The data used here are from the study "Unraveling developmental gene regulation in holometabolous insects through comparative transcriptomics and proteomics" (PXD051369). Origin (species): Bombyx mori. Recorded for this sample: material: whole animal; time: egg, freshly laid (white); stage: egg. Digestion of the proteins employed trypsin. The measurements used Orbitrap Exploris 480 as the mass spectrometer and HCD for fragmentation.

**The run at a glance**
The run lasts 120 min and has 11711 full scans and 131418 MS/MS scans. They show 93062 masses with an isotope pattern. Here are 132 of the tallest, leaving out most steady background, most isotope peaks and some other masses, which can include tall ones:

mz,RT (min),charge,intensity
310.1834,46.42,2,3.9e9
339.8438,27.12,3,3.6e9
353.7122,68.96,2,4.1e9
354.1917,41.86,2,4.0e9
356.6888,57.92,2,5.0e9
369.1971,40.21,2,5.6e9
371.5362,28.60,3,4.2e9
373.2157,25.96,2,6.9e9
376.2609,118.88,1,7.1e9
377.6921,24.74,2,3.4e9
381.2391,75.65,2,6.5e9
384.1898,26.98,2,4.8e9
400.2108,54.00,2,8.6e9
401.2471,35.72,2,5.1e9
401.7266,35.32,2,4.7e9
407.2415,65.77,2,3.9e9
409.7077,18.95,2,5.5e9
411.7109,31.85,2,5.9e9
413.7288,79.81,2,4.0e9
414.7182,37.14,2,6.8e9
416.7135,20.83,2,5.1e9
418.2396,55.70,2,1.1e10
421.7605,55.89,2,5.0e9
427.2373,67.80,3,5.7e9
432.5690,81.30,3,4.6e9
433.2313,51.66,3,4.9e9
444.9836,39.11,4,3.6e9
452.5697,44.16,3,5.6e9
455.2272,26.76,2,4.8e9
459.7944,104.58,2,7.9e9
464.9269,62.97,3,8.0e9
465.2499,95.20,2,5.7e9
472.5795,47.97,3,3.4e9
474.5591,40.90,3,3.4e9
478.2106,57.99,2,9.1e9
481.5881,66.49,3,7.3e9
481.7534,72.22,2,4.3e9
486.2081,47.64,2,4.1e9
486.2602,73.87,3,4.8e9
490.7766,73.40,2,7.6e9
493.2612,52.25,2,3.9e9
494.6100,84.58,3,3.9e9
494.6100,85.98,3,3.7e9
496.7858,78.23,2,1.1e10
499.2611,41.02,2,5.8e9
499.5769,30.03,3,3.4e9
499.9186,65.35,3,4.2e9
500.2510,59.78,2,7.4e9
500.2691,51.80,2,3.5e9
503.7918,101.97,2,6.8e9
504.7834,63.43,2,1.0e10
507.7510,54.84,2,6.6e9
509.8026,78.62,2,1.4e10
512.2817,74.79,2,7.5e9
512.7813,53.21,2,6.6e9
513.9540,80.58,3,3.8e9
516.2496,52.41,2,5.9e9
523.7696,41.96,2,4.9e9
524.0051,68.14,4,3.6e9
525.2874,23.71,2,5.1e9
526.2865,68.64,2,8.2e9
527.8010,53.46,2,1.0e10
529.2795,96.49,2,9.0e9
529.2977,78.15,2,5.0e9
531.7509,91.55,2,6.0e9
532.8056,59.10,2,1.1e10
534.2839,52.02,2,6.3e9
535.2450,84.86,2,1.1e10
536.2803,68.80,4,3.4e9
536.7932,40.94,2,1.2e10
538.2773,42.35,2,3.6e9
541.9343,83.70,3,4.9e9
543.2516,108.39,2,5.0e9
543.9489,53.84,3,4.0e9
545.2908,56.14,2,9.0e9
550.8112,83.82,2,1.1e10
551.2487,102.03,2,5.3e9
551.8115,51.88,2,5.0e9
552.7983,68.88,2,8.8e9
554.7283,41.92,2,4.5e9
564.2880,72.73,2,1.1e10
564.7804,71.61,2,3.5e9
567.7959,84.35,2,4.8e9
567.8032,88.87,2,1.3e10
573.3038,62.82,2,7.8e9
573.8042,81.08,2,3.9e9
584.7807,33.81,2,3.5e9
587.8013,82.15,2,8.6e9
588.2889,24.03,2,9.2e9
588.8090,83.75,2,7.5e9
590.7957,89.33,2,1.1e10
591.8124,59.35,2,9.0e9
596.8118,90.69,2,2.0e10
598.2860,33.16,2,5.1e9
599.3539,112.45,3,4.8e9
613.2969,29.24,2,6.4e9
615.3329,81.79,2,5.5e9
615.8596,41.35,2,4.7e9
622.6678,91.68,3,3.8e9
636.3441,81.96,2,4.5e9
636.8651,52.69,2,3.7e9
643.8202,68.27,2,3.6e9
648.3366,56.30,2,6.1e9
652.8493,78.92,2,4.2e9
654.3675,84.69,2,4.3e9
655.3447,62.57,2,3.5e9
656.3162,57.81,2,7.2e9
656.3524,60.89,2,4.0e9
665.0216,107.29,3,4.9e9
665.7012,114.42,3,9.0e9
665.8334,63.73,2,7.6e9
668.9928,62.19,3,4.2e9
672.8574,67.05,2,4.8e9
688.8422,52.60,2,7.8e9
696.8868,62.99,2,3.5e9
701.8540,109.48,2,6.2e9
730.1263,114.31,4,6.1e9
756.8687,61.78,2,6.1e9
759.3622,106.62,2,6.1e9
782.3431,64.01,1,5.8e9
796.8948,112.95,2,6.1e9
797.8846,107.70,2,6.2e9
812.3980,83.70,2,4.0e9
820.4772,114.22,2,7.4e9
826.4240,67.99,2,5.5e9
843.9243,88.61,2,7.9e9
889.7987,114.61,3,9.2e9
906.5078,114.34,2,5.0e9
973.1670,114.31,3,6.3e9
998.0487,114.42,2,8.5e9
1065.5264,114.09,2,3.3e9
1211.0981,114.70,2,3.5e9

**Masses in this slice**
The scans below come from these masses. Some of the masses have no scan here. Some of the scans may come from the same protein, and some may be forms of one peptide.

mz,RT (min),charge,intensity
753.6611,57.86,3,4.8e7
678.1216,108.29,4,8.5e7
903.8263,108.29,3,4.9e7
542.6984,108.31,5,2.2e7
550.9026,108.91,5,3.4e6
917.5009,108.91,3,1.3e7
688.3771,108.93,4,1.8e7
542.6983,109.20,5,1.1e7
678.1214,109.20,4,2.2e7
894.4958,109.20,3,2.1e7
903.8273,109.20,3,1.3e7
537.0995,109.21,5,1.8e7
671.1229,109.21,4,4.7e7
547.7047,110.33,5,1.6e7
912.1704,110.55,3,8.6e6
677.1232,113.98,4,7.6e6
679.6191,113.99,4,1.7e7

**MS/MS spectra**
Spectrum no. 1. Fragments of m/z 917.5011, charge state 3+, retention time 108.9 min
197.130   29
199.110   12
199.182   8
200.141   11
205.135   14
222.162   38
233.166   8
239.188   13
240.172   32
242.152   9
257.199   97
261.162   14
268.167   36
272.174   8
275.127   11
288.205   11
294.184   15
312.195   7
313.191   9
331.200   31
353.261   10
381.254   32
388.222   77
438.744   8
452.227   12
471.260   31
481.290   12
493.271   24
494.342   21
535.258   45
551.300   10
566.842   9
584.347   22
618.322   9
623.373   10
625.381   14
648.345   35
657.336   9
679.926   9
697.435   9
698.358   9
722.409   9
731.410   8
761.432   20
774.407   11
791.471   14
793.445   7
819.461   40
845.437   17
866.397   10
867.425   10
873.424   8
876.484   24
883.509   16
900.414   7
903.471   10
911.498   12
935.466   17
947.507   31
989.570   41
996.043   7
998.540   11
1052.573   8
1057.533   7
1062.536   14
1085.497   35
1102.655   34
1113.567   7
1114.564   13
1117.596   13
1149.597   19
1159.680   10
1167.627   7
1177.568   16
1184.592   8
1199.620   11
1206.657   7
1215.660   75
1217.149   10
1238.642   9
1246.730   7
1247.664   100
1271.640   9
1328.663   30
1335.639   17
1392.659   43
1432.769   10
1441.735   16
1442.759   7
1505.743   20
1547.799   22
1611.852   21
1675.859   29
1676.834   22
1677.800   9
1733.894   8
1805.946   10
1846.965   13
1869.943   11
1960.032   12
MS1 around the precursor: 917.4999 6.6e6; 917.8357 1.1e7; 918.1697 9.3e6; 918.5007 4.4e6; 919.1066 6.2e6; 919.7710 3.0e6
What it could be:
1. KKPVALLMH(cam)GLLGSADDWLLM(ox)GPSK [probable, 90%]
Protein: Egg-specific protein (693022, Q17219)
Marked peaks: y3+ = 331.200, y4+ = 388.222, y5+ = 535.258, y6+ = 648.345, y7+ = 761.432, y8+ = 947.507, y9+ = 1062.536, y10+ = 1177.568, y12+ = 1335.639, y13+ = 1392.659, y14+ = 1505.743, y16+ = 1675.859, y17+ = 1869.943, y17++ = 935.466, y19++ = 1057.533, y21++ = 1149.597, y23++ = 1247.664, b2+ = 257.199, b10++ = 566.842, b12++ = 679.926, y3-H2O+ = 313.191, y5-CH4SO+ = 471.260, y6-CH4SO+ = 584.347, y7-CH4SO+ = 697.435, y8-CH4SO+ = 883.509, y9-CH4SO+ = 998.540, y10-CH4SO+ = 1113.567, y12-CH4SO+ = 1271.640, y13-CH4SO+ = 1328.663, y14-CH4SO+ = 1441.735, y16-CH4SO+ = 1611.852, y17-CH4SO++ = 903.471, y21-CH4SO++ = 1117.596, y23-CH4SO++ = 1215.660, y23-H2O++ = 1238.642, b2-H2O+ = 239.188, b2-NH3+ = 240.172, p-H2O+++ = 911.498, internal PVA = 268.167, internal PVAL = 381.254, internal PVALL = 494.342, internal PVALLM = 625.381

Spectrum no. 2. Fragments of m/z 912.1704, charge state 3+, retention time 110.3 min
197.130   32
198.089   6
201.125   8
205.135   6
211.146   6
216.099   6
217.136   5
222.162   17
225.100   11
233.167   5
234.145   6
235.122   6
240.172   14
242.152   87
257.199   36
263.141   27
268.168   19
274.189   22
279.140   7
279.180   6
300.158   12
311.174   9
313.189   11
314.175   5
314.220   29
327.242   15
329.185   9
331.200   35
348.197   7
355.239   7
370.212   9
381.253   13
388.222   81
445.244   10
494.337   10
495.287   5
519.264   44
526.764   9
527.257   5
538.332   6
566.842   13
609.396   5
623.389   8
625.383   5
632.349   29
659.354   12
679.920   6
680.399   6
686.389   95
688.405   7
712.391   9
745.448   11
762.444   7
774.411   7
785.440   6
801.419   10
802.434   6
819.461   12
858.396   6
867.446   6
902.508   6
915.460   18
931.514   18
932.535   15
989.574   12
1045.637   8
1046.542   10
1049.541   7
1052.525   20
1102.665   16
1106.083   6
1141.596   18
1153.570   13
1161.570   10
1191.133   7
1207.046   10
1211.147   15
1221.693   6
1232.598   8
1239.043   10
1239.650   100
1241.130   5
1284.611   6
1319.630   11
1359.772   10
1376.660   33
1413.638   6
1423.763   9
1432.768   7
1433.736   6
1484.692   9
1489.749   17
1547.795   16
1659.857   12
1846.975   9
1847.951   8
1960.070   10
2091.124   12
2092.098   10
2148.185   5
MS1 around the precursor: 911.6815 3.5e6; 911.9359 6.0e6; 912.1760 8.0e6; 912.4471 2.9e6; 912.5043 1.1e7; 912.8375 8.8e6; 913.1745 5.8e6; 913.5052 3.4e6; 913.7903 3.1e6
Compared with scan 1, this peptide measures about 15.99 Da lighter. Recurring here: that scan's b2+, b10++, b12++, y3+ and y4+. Moved by the same mass: scan 1's y5+ to 519.264, y6+ to 632.349, y8+ to 931.514, y9+ to 1046.542, y10+ to 1161.570.
What it could be:
1. KKPVALLMH(cam)GLLGSADDWLLMGPSK [uncertain, 60%]
2. KKPVALLM(cam)HGLLGSADDWLLMGPSK [outside chance, 15%]
3. something unlisted [outside chance, 25%]
Localization is not certain.
Protein: Egg-specific protein (693022, Q17219), if the peptide is right
Marked peaks (first sequence): y2+ = 234.145, y3+ = 331.200, y4+ = 388.222, y5+ = 519.264, y6+ = 632.349, y8+ = 931.514, y9+ = 1046.542, y10+ = 1161.570, y11+ = 1232.598, y12+ = 1319.630, y13+ = 1376.660, y14+ = 1489.749, y16+ = 1659.857, y19++ = 1049.541, y20++ = 1106.083, y21++ = 1141.596, y22++ = 1191.133, y23++ = 1239.650, b2+ = 257.199, b9++ = 538.332, b10++ = 566.842, b11++ = 623.389, b12++ = 679.920, b17++ = 902.508, y3-H2O+ = 313.189, y3-NH3+ = 314.175, y4-H2O+ = 370.212, b2-NH3+ = 240.172, internal GSA-H2O = 198.089, internal GSA = 216.099, internal PVA = 268.168, internal LGSA = 329.185, internal PVAL = 381.253, internal PVALL = 494.337, internal PVALLM = 625.383

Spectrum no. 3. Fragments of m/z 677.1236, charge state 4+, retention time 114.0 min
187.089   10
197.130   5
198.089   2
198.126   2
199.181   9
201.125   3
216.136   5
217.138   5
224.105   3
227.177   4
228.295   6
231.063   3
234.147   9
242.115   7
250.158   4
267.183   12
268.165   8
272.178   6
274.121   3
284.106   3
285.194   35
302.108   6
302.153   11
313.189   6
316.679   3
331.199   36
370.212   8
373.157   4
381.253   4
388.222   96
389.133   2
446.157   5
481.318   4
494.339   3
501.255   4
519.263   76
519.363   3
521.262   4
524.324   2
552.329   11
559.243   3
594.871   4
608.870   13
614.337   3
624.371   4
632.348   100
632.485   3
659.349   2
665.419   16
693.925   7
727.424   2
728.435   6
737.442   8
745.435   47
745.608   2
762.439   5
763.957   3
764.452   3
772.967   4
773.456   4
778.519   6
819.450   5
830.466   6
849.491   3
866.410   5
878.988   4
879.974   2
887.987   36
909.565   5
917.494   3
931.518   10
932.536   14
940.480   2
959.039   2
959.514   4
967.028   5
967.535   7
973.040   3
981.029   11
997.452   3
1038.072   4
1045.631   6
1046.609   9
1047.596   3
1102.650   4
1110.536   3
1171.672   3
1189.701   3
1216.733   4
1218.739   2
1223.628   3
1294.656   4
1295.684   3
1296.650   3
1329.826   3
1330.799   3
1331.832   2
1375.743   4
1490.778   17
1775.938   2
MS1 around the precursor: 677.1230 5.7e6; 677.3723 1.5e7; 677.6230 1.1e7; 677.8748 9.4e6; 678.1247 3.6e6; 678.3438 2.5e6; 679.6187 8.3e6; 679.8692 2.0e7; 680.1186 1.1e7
What it could be:
1. KK(fo)PVALLMHGLLGSADDWLLMGPSK [uncertain, 60%]
2. K(fo)KPVALLMHGLLGSADDWLLMGPSK [outside chance, 15%]
3. (fo)-KKPVALLMHGLLGSADDWLLMGPSK [outside chance, 15%]
Localization is not certain.
Protein: Egg-specific protein (693022, Q17219)
Marked peaks (first sequence): y2+ = 234.147, y3+ = 331.199, y4+ = 388.222, y5+ = 519.263, y6+ = 632.348, y6++ = 316.679, y7+ = 745.435, y8+ = 931.518, b2+ = 285.194, b4+ = 481.318, b7+ = 778.519, b8+ = 909.565, b10++ = 552.329, b11+ = 1216.733, b11++ = 608.870, b12+ = 1329.826, b12++ = 665.419, b13++ = 693.925, b14++ = 737.442, b15++ = 772.967, b16++ = 830.466, b17++ = 887.987, b18++ = 981.029, y2-H2O+ = 216.136, y3-H2O+ = 313.189, y4-H2O+ = 370.212, y5-H2O+ = 501.255, y6-H2O+ = 614.337, y7-H2O+ = 727.424, b2-H2O+ = 267.183, b2-NH3+ = 268.165, b7-NH3++ = 381.253, b14-H2O++ = 728.435, b15-H2O++ = 763.957, b15-NH3++ = 764.452, b17-H2O++ = 878.988, internal PV = 197.130, internal LL-CO = 199.181, internal GPS-H2O = 224.105, internal LL = 227.177, internal DD = 231.063, internal GPS = 242.115, internal LMG = 302.153, internal MGPS = 373.157, internal SADD = 389.133, internal PVALL = 494.339

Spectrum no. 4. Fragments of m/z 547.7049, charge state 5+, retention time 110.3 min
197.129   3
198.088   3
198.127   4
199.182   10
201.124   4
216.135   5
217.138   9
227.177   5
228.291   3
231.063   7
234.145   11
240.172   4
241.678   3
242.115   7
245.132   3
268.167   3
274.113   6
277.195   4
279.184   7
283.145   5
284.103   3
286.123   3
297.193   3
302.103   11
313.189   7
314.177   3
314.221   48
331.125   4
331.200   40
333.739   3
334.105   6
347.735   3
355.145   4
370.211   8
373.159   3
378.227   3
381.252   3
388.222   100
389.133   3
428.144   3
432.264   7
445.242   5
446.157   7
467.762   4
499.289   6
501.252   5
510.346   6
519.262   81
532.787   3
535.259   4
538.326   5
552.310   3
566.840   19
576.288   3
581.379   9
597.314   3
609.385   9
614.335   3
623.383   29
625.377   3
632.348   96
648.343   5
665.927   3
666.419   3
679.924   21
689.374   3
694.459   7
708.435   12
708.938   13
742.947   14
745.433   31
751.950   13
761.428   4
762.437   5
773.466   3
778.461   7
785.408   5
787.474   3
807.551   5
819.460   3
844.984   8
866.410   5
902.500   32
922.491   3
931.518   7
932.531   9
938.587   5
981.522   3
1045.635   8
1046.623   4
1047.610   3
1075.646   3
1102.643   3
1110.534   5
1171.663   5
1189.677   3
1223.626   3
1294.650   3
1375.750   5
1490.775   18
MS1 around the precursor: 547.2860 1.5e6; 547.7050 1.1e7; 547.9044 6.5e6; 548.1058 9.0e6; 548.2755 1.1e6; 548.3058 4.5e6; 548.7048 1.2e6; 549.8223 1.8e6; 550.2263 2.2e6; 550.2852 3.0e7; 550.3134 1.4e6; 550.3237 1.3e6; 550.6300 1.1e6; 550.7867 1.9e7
What it could be:
1. KK(cam)PVALLMHGLLGSADDWLLMGPSK [outside chance, 35%]
2. K(cam)KPVALLMHGLLGSADDWLLMGPSK [outside chance, 30%]
3. (cam)-KKPVALLMHGLLGSADDWLLMGPSK [outside chance, 10%]
4. something unlisted [outside chance, 25%]
Localization is not certain.
Protein: Egg-specific protein (693022, Q17219), if the peptide is right
Marked peaks (first sequence): y2+ = 234.145, y3+ = 331.200, y4+ = 388.222, y5+ = 519.262, y6+ = 632.348, y7+ = 745.433, y8+ = 931.518, b2+ = 314.221, b4+ = 510.346, b5+ = 581.379, b6+ = 694.459, b6++ = 347.735, b7+ = 807.551, b8+ = 938.587, b9+ = 1075.646, b9++ = 538.326, b10++ = 566.840, b10+++ = 378.227, b11++ = 623.383, b12++ = 679.924, b13++ = 708.435, b14++ = 751.950, b15++ = 787.474, b16++ = 844.984, b17++ = 902.500, y2-H2O+ = 216.135, y3-H2O+ = 313.189, y3-NH3+ = 314.177, y4-H2O+ = 370.211, y5-H2O+ = 501.252, y6-H2O+ = 614.335, b2-NH3+ = 297.193, b14-H2O++ = 742.947, b15-H2O++ = 778.461, internal PV = 197.129, internal LL-CO = 199.182, internal LM-CO = 217.138, internal LL = 227.177, internal DD = 231.063, internal GPS = 242.115, internal LM = 245.132, internal PVA = 268.167, internal MGP = 286.123, internal GSAD = 331.125, internal MGPS = 373.159, internal PVAL = 381.252, internal SADD = 389.133, internal PVALLM = 625.377, b13++ M+1 = 708.938

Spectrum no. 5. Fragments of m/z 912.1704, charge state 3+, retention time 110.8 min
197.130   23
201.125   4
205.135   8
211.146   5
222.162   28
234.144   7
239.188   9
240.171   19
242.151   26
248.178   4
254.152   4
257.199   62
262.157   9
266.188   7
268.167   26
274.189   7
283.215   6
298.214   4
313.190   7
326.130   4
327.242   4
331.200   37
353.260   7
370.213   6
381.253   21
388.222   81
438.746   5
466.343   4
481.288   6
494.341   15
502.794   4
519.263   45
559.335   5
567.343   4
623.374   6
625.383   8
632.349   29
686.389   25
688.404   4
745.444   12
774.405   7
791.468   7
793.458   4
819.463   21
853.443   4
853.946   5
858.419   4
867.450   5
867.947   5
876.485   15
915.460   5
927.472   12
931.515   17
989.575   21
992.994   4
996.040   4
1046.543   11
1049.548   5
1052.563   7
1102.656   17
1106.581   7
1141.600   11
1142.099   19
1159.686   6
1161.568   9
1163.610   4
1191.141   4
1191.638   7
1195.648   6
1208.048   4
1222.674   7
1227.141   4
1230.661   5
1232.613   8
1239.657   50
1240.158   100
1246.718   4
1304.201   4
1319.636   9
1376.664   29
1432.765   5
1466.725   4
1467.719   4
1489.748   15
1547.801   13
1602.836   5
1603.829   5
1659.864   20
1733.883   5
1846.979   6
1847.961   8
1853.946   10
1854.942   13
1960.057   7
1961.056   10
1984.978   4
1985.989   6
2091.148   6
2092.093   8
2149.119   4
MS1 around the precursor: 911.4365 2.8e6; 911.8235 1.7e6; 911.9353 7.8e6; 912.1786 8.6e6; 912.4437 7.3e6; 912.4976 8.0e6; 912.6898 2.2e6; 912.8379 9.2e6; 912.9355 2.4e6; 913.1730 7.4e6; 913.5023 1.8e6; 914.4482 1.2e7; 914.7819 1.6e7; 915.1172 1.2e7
Compared with scan 1, this peptide measures about 15.99 Da lighter. Recurring here: scan 1's b2+, y3+ and y4+. Shifted by that mass: scan 1's y5+ to 519.263, y6+ to 632.349, y8+ to 931.515, y9+ to 1046.543, y10+ to 1161.568.
What it could be:
1. KKPVALLMH(cam)GLLGSADDWLLMGPSK [probable, 90%]
Protein: Egg-specific protein (693022, Q17219)
Marked peaks: y2+ = 234.144, y3+ = 331.200, y4+ = 388.222, y5+ = 519.263, y6+ = 632.349, y8+ = 931.515, y9+ = 1046.543, y10+ = 1161.568, y11+ = 1232.613, y12+ = 1319.636, y13+ = 1376.664, y14+ = 1489.748, y15+ = 1602.836, y16+ = 1659.864, y17+ = 1853.946, y17++ = 927.472, y18+ = 1984.978, y18++ = 992.994, y21++ = 1141.600, y22++ = 1191.141, y23++ = 1239.657, b2+ = 257.199, y3-H2O+ = 313.190, y4-H2O+ = 370.213, y23-H2O++ = 1230.661, b2-H2O+ = 239.188, b2-NH3+ = 240.171, internal PV = 197.130, internal PVA = 268.167, internal ALL = 298.214, internal MH(cam) = 326.130, internal PVAL = 381.253, internal PVALL = 494.341, internal PVALLM = 625.383, y21++ M+1 = 1142.099, y22++ M+1 = 1191.638, y23++ M+1 = 1240.158, y15+ M+1 = 1603.829, y17+ M+1 = 1854.942, y18+ M+1 = 1985.989

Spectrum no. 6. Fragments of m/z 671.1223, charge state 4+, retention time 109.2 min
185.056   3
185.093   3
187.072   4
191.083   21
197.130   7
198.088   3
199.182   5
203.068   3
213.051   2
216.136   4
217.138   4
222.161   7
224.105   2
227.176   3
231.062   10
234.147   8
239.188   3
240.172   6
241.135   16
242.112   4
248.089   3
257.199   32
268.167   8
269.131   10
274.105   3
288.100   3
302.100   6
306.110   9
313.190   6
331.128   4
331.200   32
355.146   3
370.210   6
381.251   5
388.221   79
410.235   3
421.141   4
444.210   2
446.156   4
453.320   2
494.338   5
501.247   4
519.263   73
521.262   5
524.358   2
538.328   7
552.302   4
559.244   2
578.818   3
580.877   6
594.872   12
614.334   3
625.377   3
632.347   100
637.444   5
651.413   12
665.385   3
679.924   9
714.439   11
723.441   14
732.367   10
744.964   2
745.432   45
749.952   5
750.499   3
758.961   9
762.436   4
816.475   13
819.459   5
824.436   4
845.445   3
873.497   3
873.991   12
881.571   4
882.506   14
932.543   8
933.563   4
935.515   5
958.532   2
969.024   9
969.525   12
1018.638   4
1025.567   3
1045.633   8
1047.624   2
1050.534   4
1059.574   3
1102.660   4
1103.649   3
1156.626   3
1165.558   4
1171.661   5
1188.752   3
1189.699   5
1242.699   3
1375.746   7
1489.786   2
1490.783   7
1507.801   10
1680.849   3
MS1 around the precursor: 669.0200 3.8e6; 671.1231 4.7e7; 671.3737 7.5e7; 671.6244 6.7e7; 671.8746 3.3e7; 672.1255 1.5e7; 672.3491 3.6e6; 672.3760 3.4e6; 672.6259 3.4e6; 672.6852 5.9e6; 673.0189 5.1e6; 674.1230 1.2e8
Relative to scan 5, the neutral mass is about 53.03 Da lighter. Recurring here: scan 5's b2+, y2+, y3+, y4+, y5+ and y6+.
What it could be:
1. KKPVALLMHGLLGSADDW(kyn)LLMGPSK [probable, 90%]
Protein: Egg-specific protein (693022, Q17219)
Marked peaks: y2+ = 234.147, y3+ = 331.200, y4+ = 388.221, y5+ = 519.263, y6+ = 632.347, y7+ = 745.432, y8+ = 935.515, y9+ = 1050.534, y10+ = 1165.558, b2+ = 257.199, b4+ = 453.320, b5+ = 524.358, b6+ = 637.444, b8+ = 881.571, b9+ = 1018.638, b10++ = 538.328, b11++ = 594.872, b12++ = 651.413, b13++ = 679.924, b14++ = 723.441, b15++ = 758.961, b16++ = 816.475, b17++ = 873.991, b18++ = 969.024, b19++ = 1025.567, y2-H2O+ = 216.136, y3-H2O+ = 313.190, y4-H2O+ = 370.210, y5-H2O+ = 501.247, y6-H2O+ = 614.334, b2-H2O+ = 239.188, b2-NH3+ = 240.172, b14-H2O++ = 714.439, b15-H2O++ = 749.952, internal PS = 185.093, internal AD = 187.072, internal PV = 197.130, internal LL-CO = 199.182, internal DD-CO = 203.068, internal LL = 227.176, internal DD = 231.062, internal PVA = 268.167, internal SAD = 274.105, internal ADD = 302.100, internal DW(kyn) = 306.110, internal GSAD = 331.128, internal PVAL = 381.251, internal DDW(kyn) = 421.141, internal PVALL = 494.338, internal PVALLM = 625.377, b18++ M+1 = 969.525

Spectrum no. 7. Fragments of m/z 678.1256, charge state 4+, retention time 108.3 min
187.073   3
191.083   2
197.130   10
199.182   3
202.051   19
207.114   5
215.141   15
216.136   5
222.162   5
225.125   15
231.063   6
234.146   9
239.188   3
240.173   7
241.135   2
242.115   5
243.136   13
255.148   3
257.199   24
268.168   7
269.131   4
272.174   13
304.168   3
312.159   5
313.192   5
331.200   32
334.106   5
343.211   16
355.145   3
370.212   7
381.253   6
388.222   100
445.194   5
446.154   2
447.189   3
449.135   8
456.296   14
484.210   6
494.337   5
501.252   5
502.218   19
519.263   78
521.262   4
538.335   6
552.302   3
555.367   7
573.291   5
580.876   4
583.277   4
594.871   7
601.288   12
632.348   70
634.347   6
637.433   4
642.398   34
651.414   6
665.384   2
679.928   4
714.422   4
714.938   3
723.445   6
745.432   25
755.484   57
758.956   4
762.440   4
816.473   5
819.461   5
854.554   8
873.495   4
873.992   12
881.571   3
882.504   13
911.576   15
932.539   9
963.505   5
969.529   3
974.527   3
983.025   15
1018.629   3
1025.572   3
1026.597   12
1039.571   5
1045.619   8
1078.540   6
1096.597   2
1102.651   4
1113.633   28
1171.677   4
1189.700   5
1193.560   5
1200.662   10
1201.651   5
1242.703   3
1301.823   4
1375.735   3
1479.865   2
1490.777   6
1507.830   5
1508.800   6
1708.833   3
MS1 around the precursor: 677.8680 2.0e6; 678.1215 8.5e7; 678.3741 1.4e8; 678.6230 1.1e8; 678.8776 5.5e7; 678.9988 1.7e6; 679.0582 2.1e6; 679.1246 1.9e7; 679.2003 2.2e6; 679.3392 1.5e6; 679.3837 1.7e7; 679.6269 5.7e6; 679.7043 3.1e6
Relative to scan 5, the neutral mass is about 25.02 Da lighter. Shared peaks include scan 5's b2+, y2+, y3+, y4+, y5+ and y6+.
What it could be:
1. KKPVALLMHGLLGSADDW(diox)LLMGPSK [probable, 90%]
Protein: Egg-specific protein (693022, Q17219)
Marked peaks: y2+ = 234.146, y3+ = 331.200, y4+ = 388.222, y5+ = 519.263, y6+ = 632.348, y7+ = 745.432, y8+ = 963.505, y9+ = 1078.540, y10+ = 1193.560, b2+ = 257.199, b8+ = 881.571, b9+ = 1018.629, b10++ = 538.335, b11++ = 594.871, b12+ = 1301.823, b12++ = 651.414, b13++ = 679.928, b14++ = 723.445, b15++ = 758.956, b16++ = 816.473, b17++ = 873.992, b18++ = 983.025, b19++ = 1039.571, y2-H2O+ = 216.136, y3-H2O+ = 313.192, y4-H2O+ = 370.212, y5-H2O+ = 501.252, b2-H2O+ = 239.188, b2-NH3+ = 240.173, internal AD = 187.073, internal PV = 197.130, internal DD = 231.063, internal GPS = 242.115, internal PVA = 268.168, internal DW(diox) = 334.106, internal PVAL = 381.253, internal DW(diox)L = 447.189, internal DDW(diox) = 449.135, internal PVALL = 494.337

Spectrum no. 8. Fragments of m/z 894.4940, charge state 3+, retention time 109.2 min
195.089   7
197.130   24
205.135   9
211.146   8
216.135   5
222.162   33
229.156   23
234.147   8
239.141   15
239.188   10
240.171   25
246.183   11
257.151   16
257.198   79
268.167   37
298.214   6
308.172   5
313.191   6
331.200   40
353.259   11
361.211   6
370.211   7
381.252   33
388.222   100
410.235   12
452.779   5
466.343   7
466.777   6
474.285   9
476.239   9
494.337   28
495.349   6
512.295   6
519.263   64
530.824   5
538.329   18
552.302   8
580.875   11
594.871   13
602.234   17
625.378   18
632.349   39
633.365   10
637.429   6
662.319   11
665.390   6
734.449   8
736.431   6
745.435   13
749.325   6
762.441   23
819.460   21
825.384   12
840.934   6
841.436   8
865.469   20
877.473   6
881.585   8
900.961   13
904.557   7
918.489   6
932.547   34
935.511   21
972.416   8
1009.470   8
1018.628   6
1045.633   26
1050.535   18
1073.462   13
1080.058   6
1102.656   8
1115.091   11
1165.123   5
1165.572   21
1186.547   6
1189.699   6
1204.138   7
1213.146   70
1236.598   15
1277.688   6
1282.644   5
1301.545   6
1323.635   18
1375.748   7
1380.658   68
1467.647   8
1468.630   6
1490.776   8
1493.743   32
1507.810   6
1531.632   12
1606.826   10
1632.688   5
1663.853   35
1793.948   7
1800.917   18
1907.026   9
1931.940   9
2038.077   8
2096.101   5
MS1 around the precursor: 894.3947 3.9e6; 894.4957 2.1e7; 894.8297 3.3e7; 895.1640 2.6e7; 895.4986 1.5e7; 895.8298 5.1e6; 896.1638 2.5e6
Same neutral mass as scan 6, in a different charge state and at about the same time. Shared peaks include that scan's y3+, y4+, y5+, y6+, y7+, y8+, y9+ and y10+.
What it could be:
1. KKPVALLMHGLLGSADDW(kyn)LLMGPSK [probable, 90%]
Protein: Egg-specific protein (693022, Q17219)
Marked peaks: y2+ = 234.147, y3+ = 331.200, y4+ = 388.222, y5+ = 519.263, y6+ = 632.349, y7+ = 745.435, y8+ = 935.511, y9+ = 1050.535, y10+ = 1165.572, y11+ = 1236.598, y12+ = 1323.635, y12++ = 662.319, y13+ = 1380.658, y14+ = 1493.743, y15+ = 1606.826, y16+ = 1663.853, y17+ = 1800.917, y17++ = 900.961, y18+ = 1931.940, y21++ = 1115.091, y23++ = 1213.146, b2+ = 257.198, b9+ = 1018.628, b10++ = 538.329, b11++ = 594.871, y2-H2O+ = 216.135, y3-H2O+ = 313.191, y4-H2O+ = 370.211, y8-NH3+ = 918.489, y23-H2O++ = 1204.138, b2-H2O+ = 239.188, b2-NH3+ = 240.171, b17-NH3++ = 865.469, internal HG = 195.089, internal PV = 197.130, internal PVA = 268.167, internal ALL = 298.214, internal HGL = 308.172, internal PVAL = 381.252, internal PVALL = 494.337, internal PVALLM = 625.378

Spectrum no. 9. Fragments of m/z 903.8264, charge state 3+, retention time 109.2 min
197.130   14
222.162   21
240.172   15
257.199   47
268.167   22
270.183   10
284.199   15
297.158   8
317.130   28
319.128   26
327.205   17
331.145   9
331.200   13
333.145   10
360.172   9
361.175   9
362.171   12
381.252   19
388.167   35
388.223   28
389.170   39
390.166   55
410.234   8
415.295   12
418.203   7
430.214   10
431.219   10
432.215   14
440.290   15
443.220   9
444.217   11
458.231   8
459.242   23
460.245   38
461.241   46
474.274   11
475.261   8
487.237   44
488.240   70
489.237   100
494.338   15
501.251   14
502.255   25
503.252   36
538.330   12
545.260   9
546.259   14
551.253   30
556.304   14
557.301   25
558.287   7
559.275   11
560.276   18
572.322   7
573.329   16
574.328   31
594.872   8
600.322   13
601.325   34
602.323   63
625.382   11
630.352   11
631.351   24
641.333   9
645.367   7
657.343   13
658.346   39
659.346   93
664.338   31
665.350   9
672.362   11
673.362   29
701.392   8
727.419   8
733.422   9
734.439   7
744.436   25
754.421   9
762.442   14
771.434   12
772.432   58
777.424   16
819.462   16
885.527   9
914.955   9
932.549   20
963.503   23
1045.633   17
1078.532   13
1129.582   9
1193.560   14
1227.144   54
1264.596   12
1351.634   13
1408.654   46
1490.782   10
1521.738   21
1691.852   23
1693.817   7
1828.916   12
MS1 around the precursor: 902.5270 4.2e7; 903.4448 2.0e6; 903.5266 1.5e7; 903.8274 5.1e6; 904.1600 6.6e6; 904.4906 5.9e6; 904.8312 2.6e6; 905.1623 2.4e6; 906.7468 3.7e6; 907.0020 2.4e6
Same neutral mass as scan 7, at another charge. A modification may sit on another residue here, which would move the fragments between the two sites. Recurring here: scan 7's b2+, b10++, b11++, y3+, y4+, y8+, y9+ and y10+.
What it could be:
1. KKPVALLMHGLLGSADDWLLM(diox)GPSK [probable, 90%]
Protein: Egg-specific protein (693022, Q17219)
Marked peaks: y3+ = 331.200, y4+ = 388.223, y5+ = 551.253, y6+ = 664.338, y7+ = 777.424, y8+ = 963.503, y9+ = 1078.532, y10+ = 1193.560, y11+ = 1264.596, y12+ = 1351.634, y13+ = 1408.654, y14+ = 1521.738, y16+ = 1691.852, y17+ = 1828.916, y17++ = 914.955, y23++ = 1227.144, b2+ = 257.199, b10++ = 538.330, b11++ = 594.872, b2-NH3+ = 240.172, internal PVA = 268.167, internal VAL = 284.199, internal PVAL = 381.252, internal PVALL = 494.338, internal PVALLM = 625.382

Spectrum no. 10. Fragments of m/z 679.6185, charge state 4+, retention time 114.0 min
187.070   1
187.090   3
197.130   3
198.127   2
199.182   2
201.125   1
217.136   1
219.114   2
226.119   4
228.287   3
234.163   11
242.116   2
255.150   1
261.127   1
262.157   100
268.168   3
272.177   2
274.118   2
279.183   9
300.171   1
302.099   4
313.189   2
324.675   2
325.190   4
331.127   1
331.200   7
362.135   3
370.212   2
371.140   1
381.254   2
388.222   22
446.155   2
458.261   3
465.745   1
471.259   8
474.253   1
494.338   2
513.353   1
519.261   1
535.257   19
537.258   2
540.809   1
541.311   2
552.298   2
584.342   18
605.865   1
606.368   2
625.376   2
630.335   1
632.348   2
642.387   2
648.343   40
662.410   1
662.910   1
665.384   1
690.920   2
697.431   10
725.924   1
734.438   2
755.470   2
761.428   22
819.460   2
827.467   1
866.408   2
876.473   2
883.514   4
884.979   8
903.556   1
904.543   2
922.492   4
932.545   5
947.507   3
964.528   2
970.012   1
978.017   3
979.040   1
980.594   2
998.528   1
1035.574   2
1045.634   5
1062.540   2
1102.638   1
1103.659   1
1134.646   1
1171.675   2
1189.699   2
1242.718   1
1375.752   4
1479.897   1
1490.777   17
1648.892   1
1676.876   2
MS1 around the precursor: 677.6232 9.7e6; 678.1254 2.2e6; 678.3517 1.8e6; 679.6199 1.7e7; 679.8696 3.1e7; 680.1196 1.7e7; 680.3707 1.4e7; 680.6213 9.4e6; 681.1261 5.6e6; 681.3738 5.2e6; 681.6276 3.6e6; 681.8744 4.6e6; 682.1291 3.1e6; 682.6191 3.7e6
What it could be: unidentified

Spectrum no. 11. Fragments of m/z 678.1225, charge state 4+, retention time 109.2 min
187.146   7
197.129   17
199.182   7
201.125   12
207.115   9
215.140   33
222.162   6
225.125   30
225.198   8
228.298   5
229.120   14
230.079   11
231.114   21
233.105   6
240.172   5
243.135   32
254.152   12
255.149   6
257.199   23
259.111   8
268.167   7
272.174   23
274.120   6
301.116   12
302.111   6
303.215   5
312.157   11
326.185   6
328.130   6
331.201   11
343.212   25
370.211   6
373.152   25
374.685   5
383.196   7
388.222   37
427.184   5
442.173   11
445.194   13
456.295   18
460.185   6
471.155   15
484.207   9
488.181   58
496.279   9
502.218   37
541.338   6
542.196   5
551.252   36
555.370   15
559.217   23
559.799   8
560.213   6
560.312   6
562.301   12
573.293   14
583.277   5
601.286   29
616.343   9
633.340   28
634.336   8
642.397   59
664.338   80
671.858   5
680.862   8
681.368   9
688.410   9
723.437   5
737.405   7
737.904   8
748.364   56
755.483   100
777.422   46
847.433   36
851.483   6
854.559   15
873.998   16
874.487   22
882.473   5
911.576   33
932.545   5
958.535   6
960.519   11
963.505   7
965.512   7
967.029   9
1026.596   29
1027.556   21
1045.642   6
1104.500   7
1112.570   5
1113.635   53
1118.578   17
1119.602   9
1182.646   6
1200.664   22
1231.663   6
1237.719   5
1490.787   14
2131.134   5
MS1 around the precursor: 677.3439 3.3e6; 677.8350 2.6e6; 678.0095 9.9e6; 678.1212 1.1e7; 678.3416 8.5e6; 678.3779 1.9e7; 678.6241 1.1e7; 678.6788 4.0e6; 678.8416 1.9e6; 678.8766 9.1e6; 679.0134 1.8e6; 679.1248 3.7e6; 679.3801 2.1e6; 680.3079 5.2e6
What it could be:
1. KKPVALLMHGLLGSADDWLLM(diox)GPSK [uncertain, 40%]
2. something unlisted [uncertain, 60%]
Protein: Egg-specific protein (693022, Q17219), if the peptide is right
Marked peaks: y3+ = 331.201, y4+ = 388.222, y5+ = 551.252, y6+ = 664.338, y7+ = 777.422, y8+ = 963.505, b2+ = 257.199, b14++ = 723.437, b18++ = 967.029, y4-H2O+ = 370.211, b2-NH3+ = 240.172, internal PVA = 268.167, internal ADDW = 488.181

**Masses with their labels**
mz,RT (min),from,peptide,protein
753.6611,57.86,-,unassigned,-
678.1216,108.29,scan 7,KKPVALLMHGLLGSADDW(diox)LLMGPSK,Egg-specific protein (Q17219)
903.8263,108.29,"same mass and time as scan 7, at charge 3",KKPVALLMHGLLGSADDW(diox)LLMGPSK,Egg-specific protein (Q17219)
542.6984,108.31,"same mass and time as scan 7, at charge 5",KKPVALLMHGLLGSADDW(diox)LLMGPSK,Egg-specific protein (Q17219)
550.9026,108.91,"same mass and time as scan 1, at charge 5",KKPVALLMH(cam)GLLGSADDWLLM(ox)GPSK,Egg-specific protein (Q17219)
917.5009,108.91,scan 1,KKPVALLMH(cam)GLLGSADDWLLM(ox)GPSK,Egg-specific protein (Q17219)
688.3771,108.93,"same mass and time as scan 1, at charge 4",KKPVALLMH(cam)GLLGSADDWLLM(ox)GPSK,Egg-specific protein (Q17219)
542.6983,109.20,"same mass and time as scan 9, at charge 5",KKPVALLMHGLLGSADDWLLM(diox)GPSK,Egg-specific protein (Q17219)
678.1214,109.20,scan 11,KKPVALLMHGLLGSADDWLLM(diox)GPSK (only a guess),"Egg-specific protein (Q17219), if the peptide is right"
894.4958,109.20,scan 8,KKPVALLMHGLLGSADDW(kyn)LLMGPSK,Egg-specific protein (Q17219)
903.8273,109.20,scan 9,KKPVALLMHGLLGSADDWLLM(diox)GPSK,Egg-specific protein (Q17219)
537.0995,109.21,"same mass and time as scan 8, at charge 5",KKPVALLMHGLLGSADDW(kyn)LLMGPSK,Egg-specific protein (Q17219)
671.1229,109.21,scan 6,KKPVALLMHGLLGSADDW(kyn)LLMGPSK,Egg-specific protein (Q17219)
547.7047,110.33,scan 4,KK(cam)PVALLMHGLLGSADDWLLMGPSK (only a guess),"Egg-specific protein (Q17219), if the peptide is right"
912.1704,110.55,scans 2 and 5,KKPVALLMH(cam)GLLGSADDWLLMGPSK,Egg-specific protein (Q17219)
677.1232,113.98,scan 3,KK(fo)PVALLMHGLLGSADDWLLMGPSK (site uncertain),Egg-specific protein (Q17219)
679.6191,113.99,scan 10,unassigned,-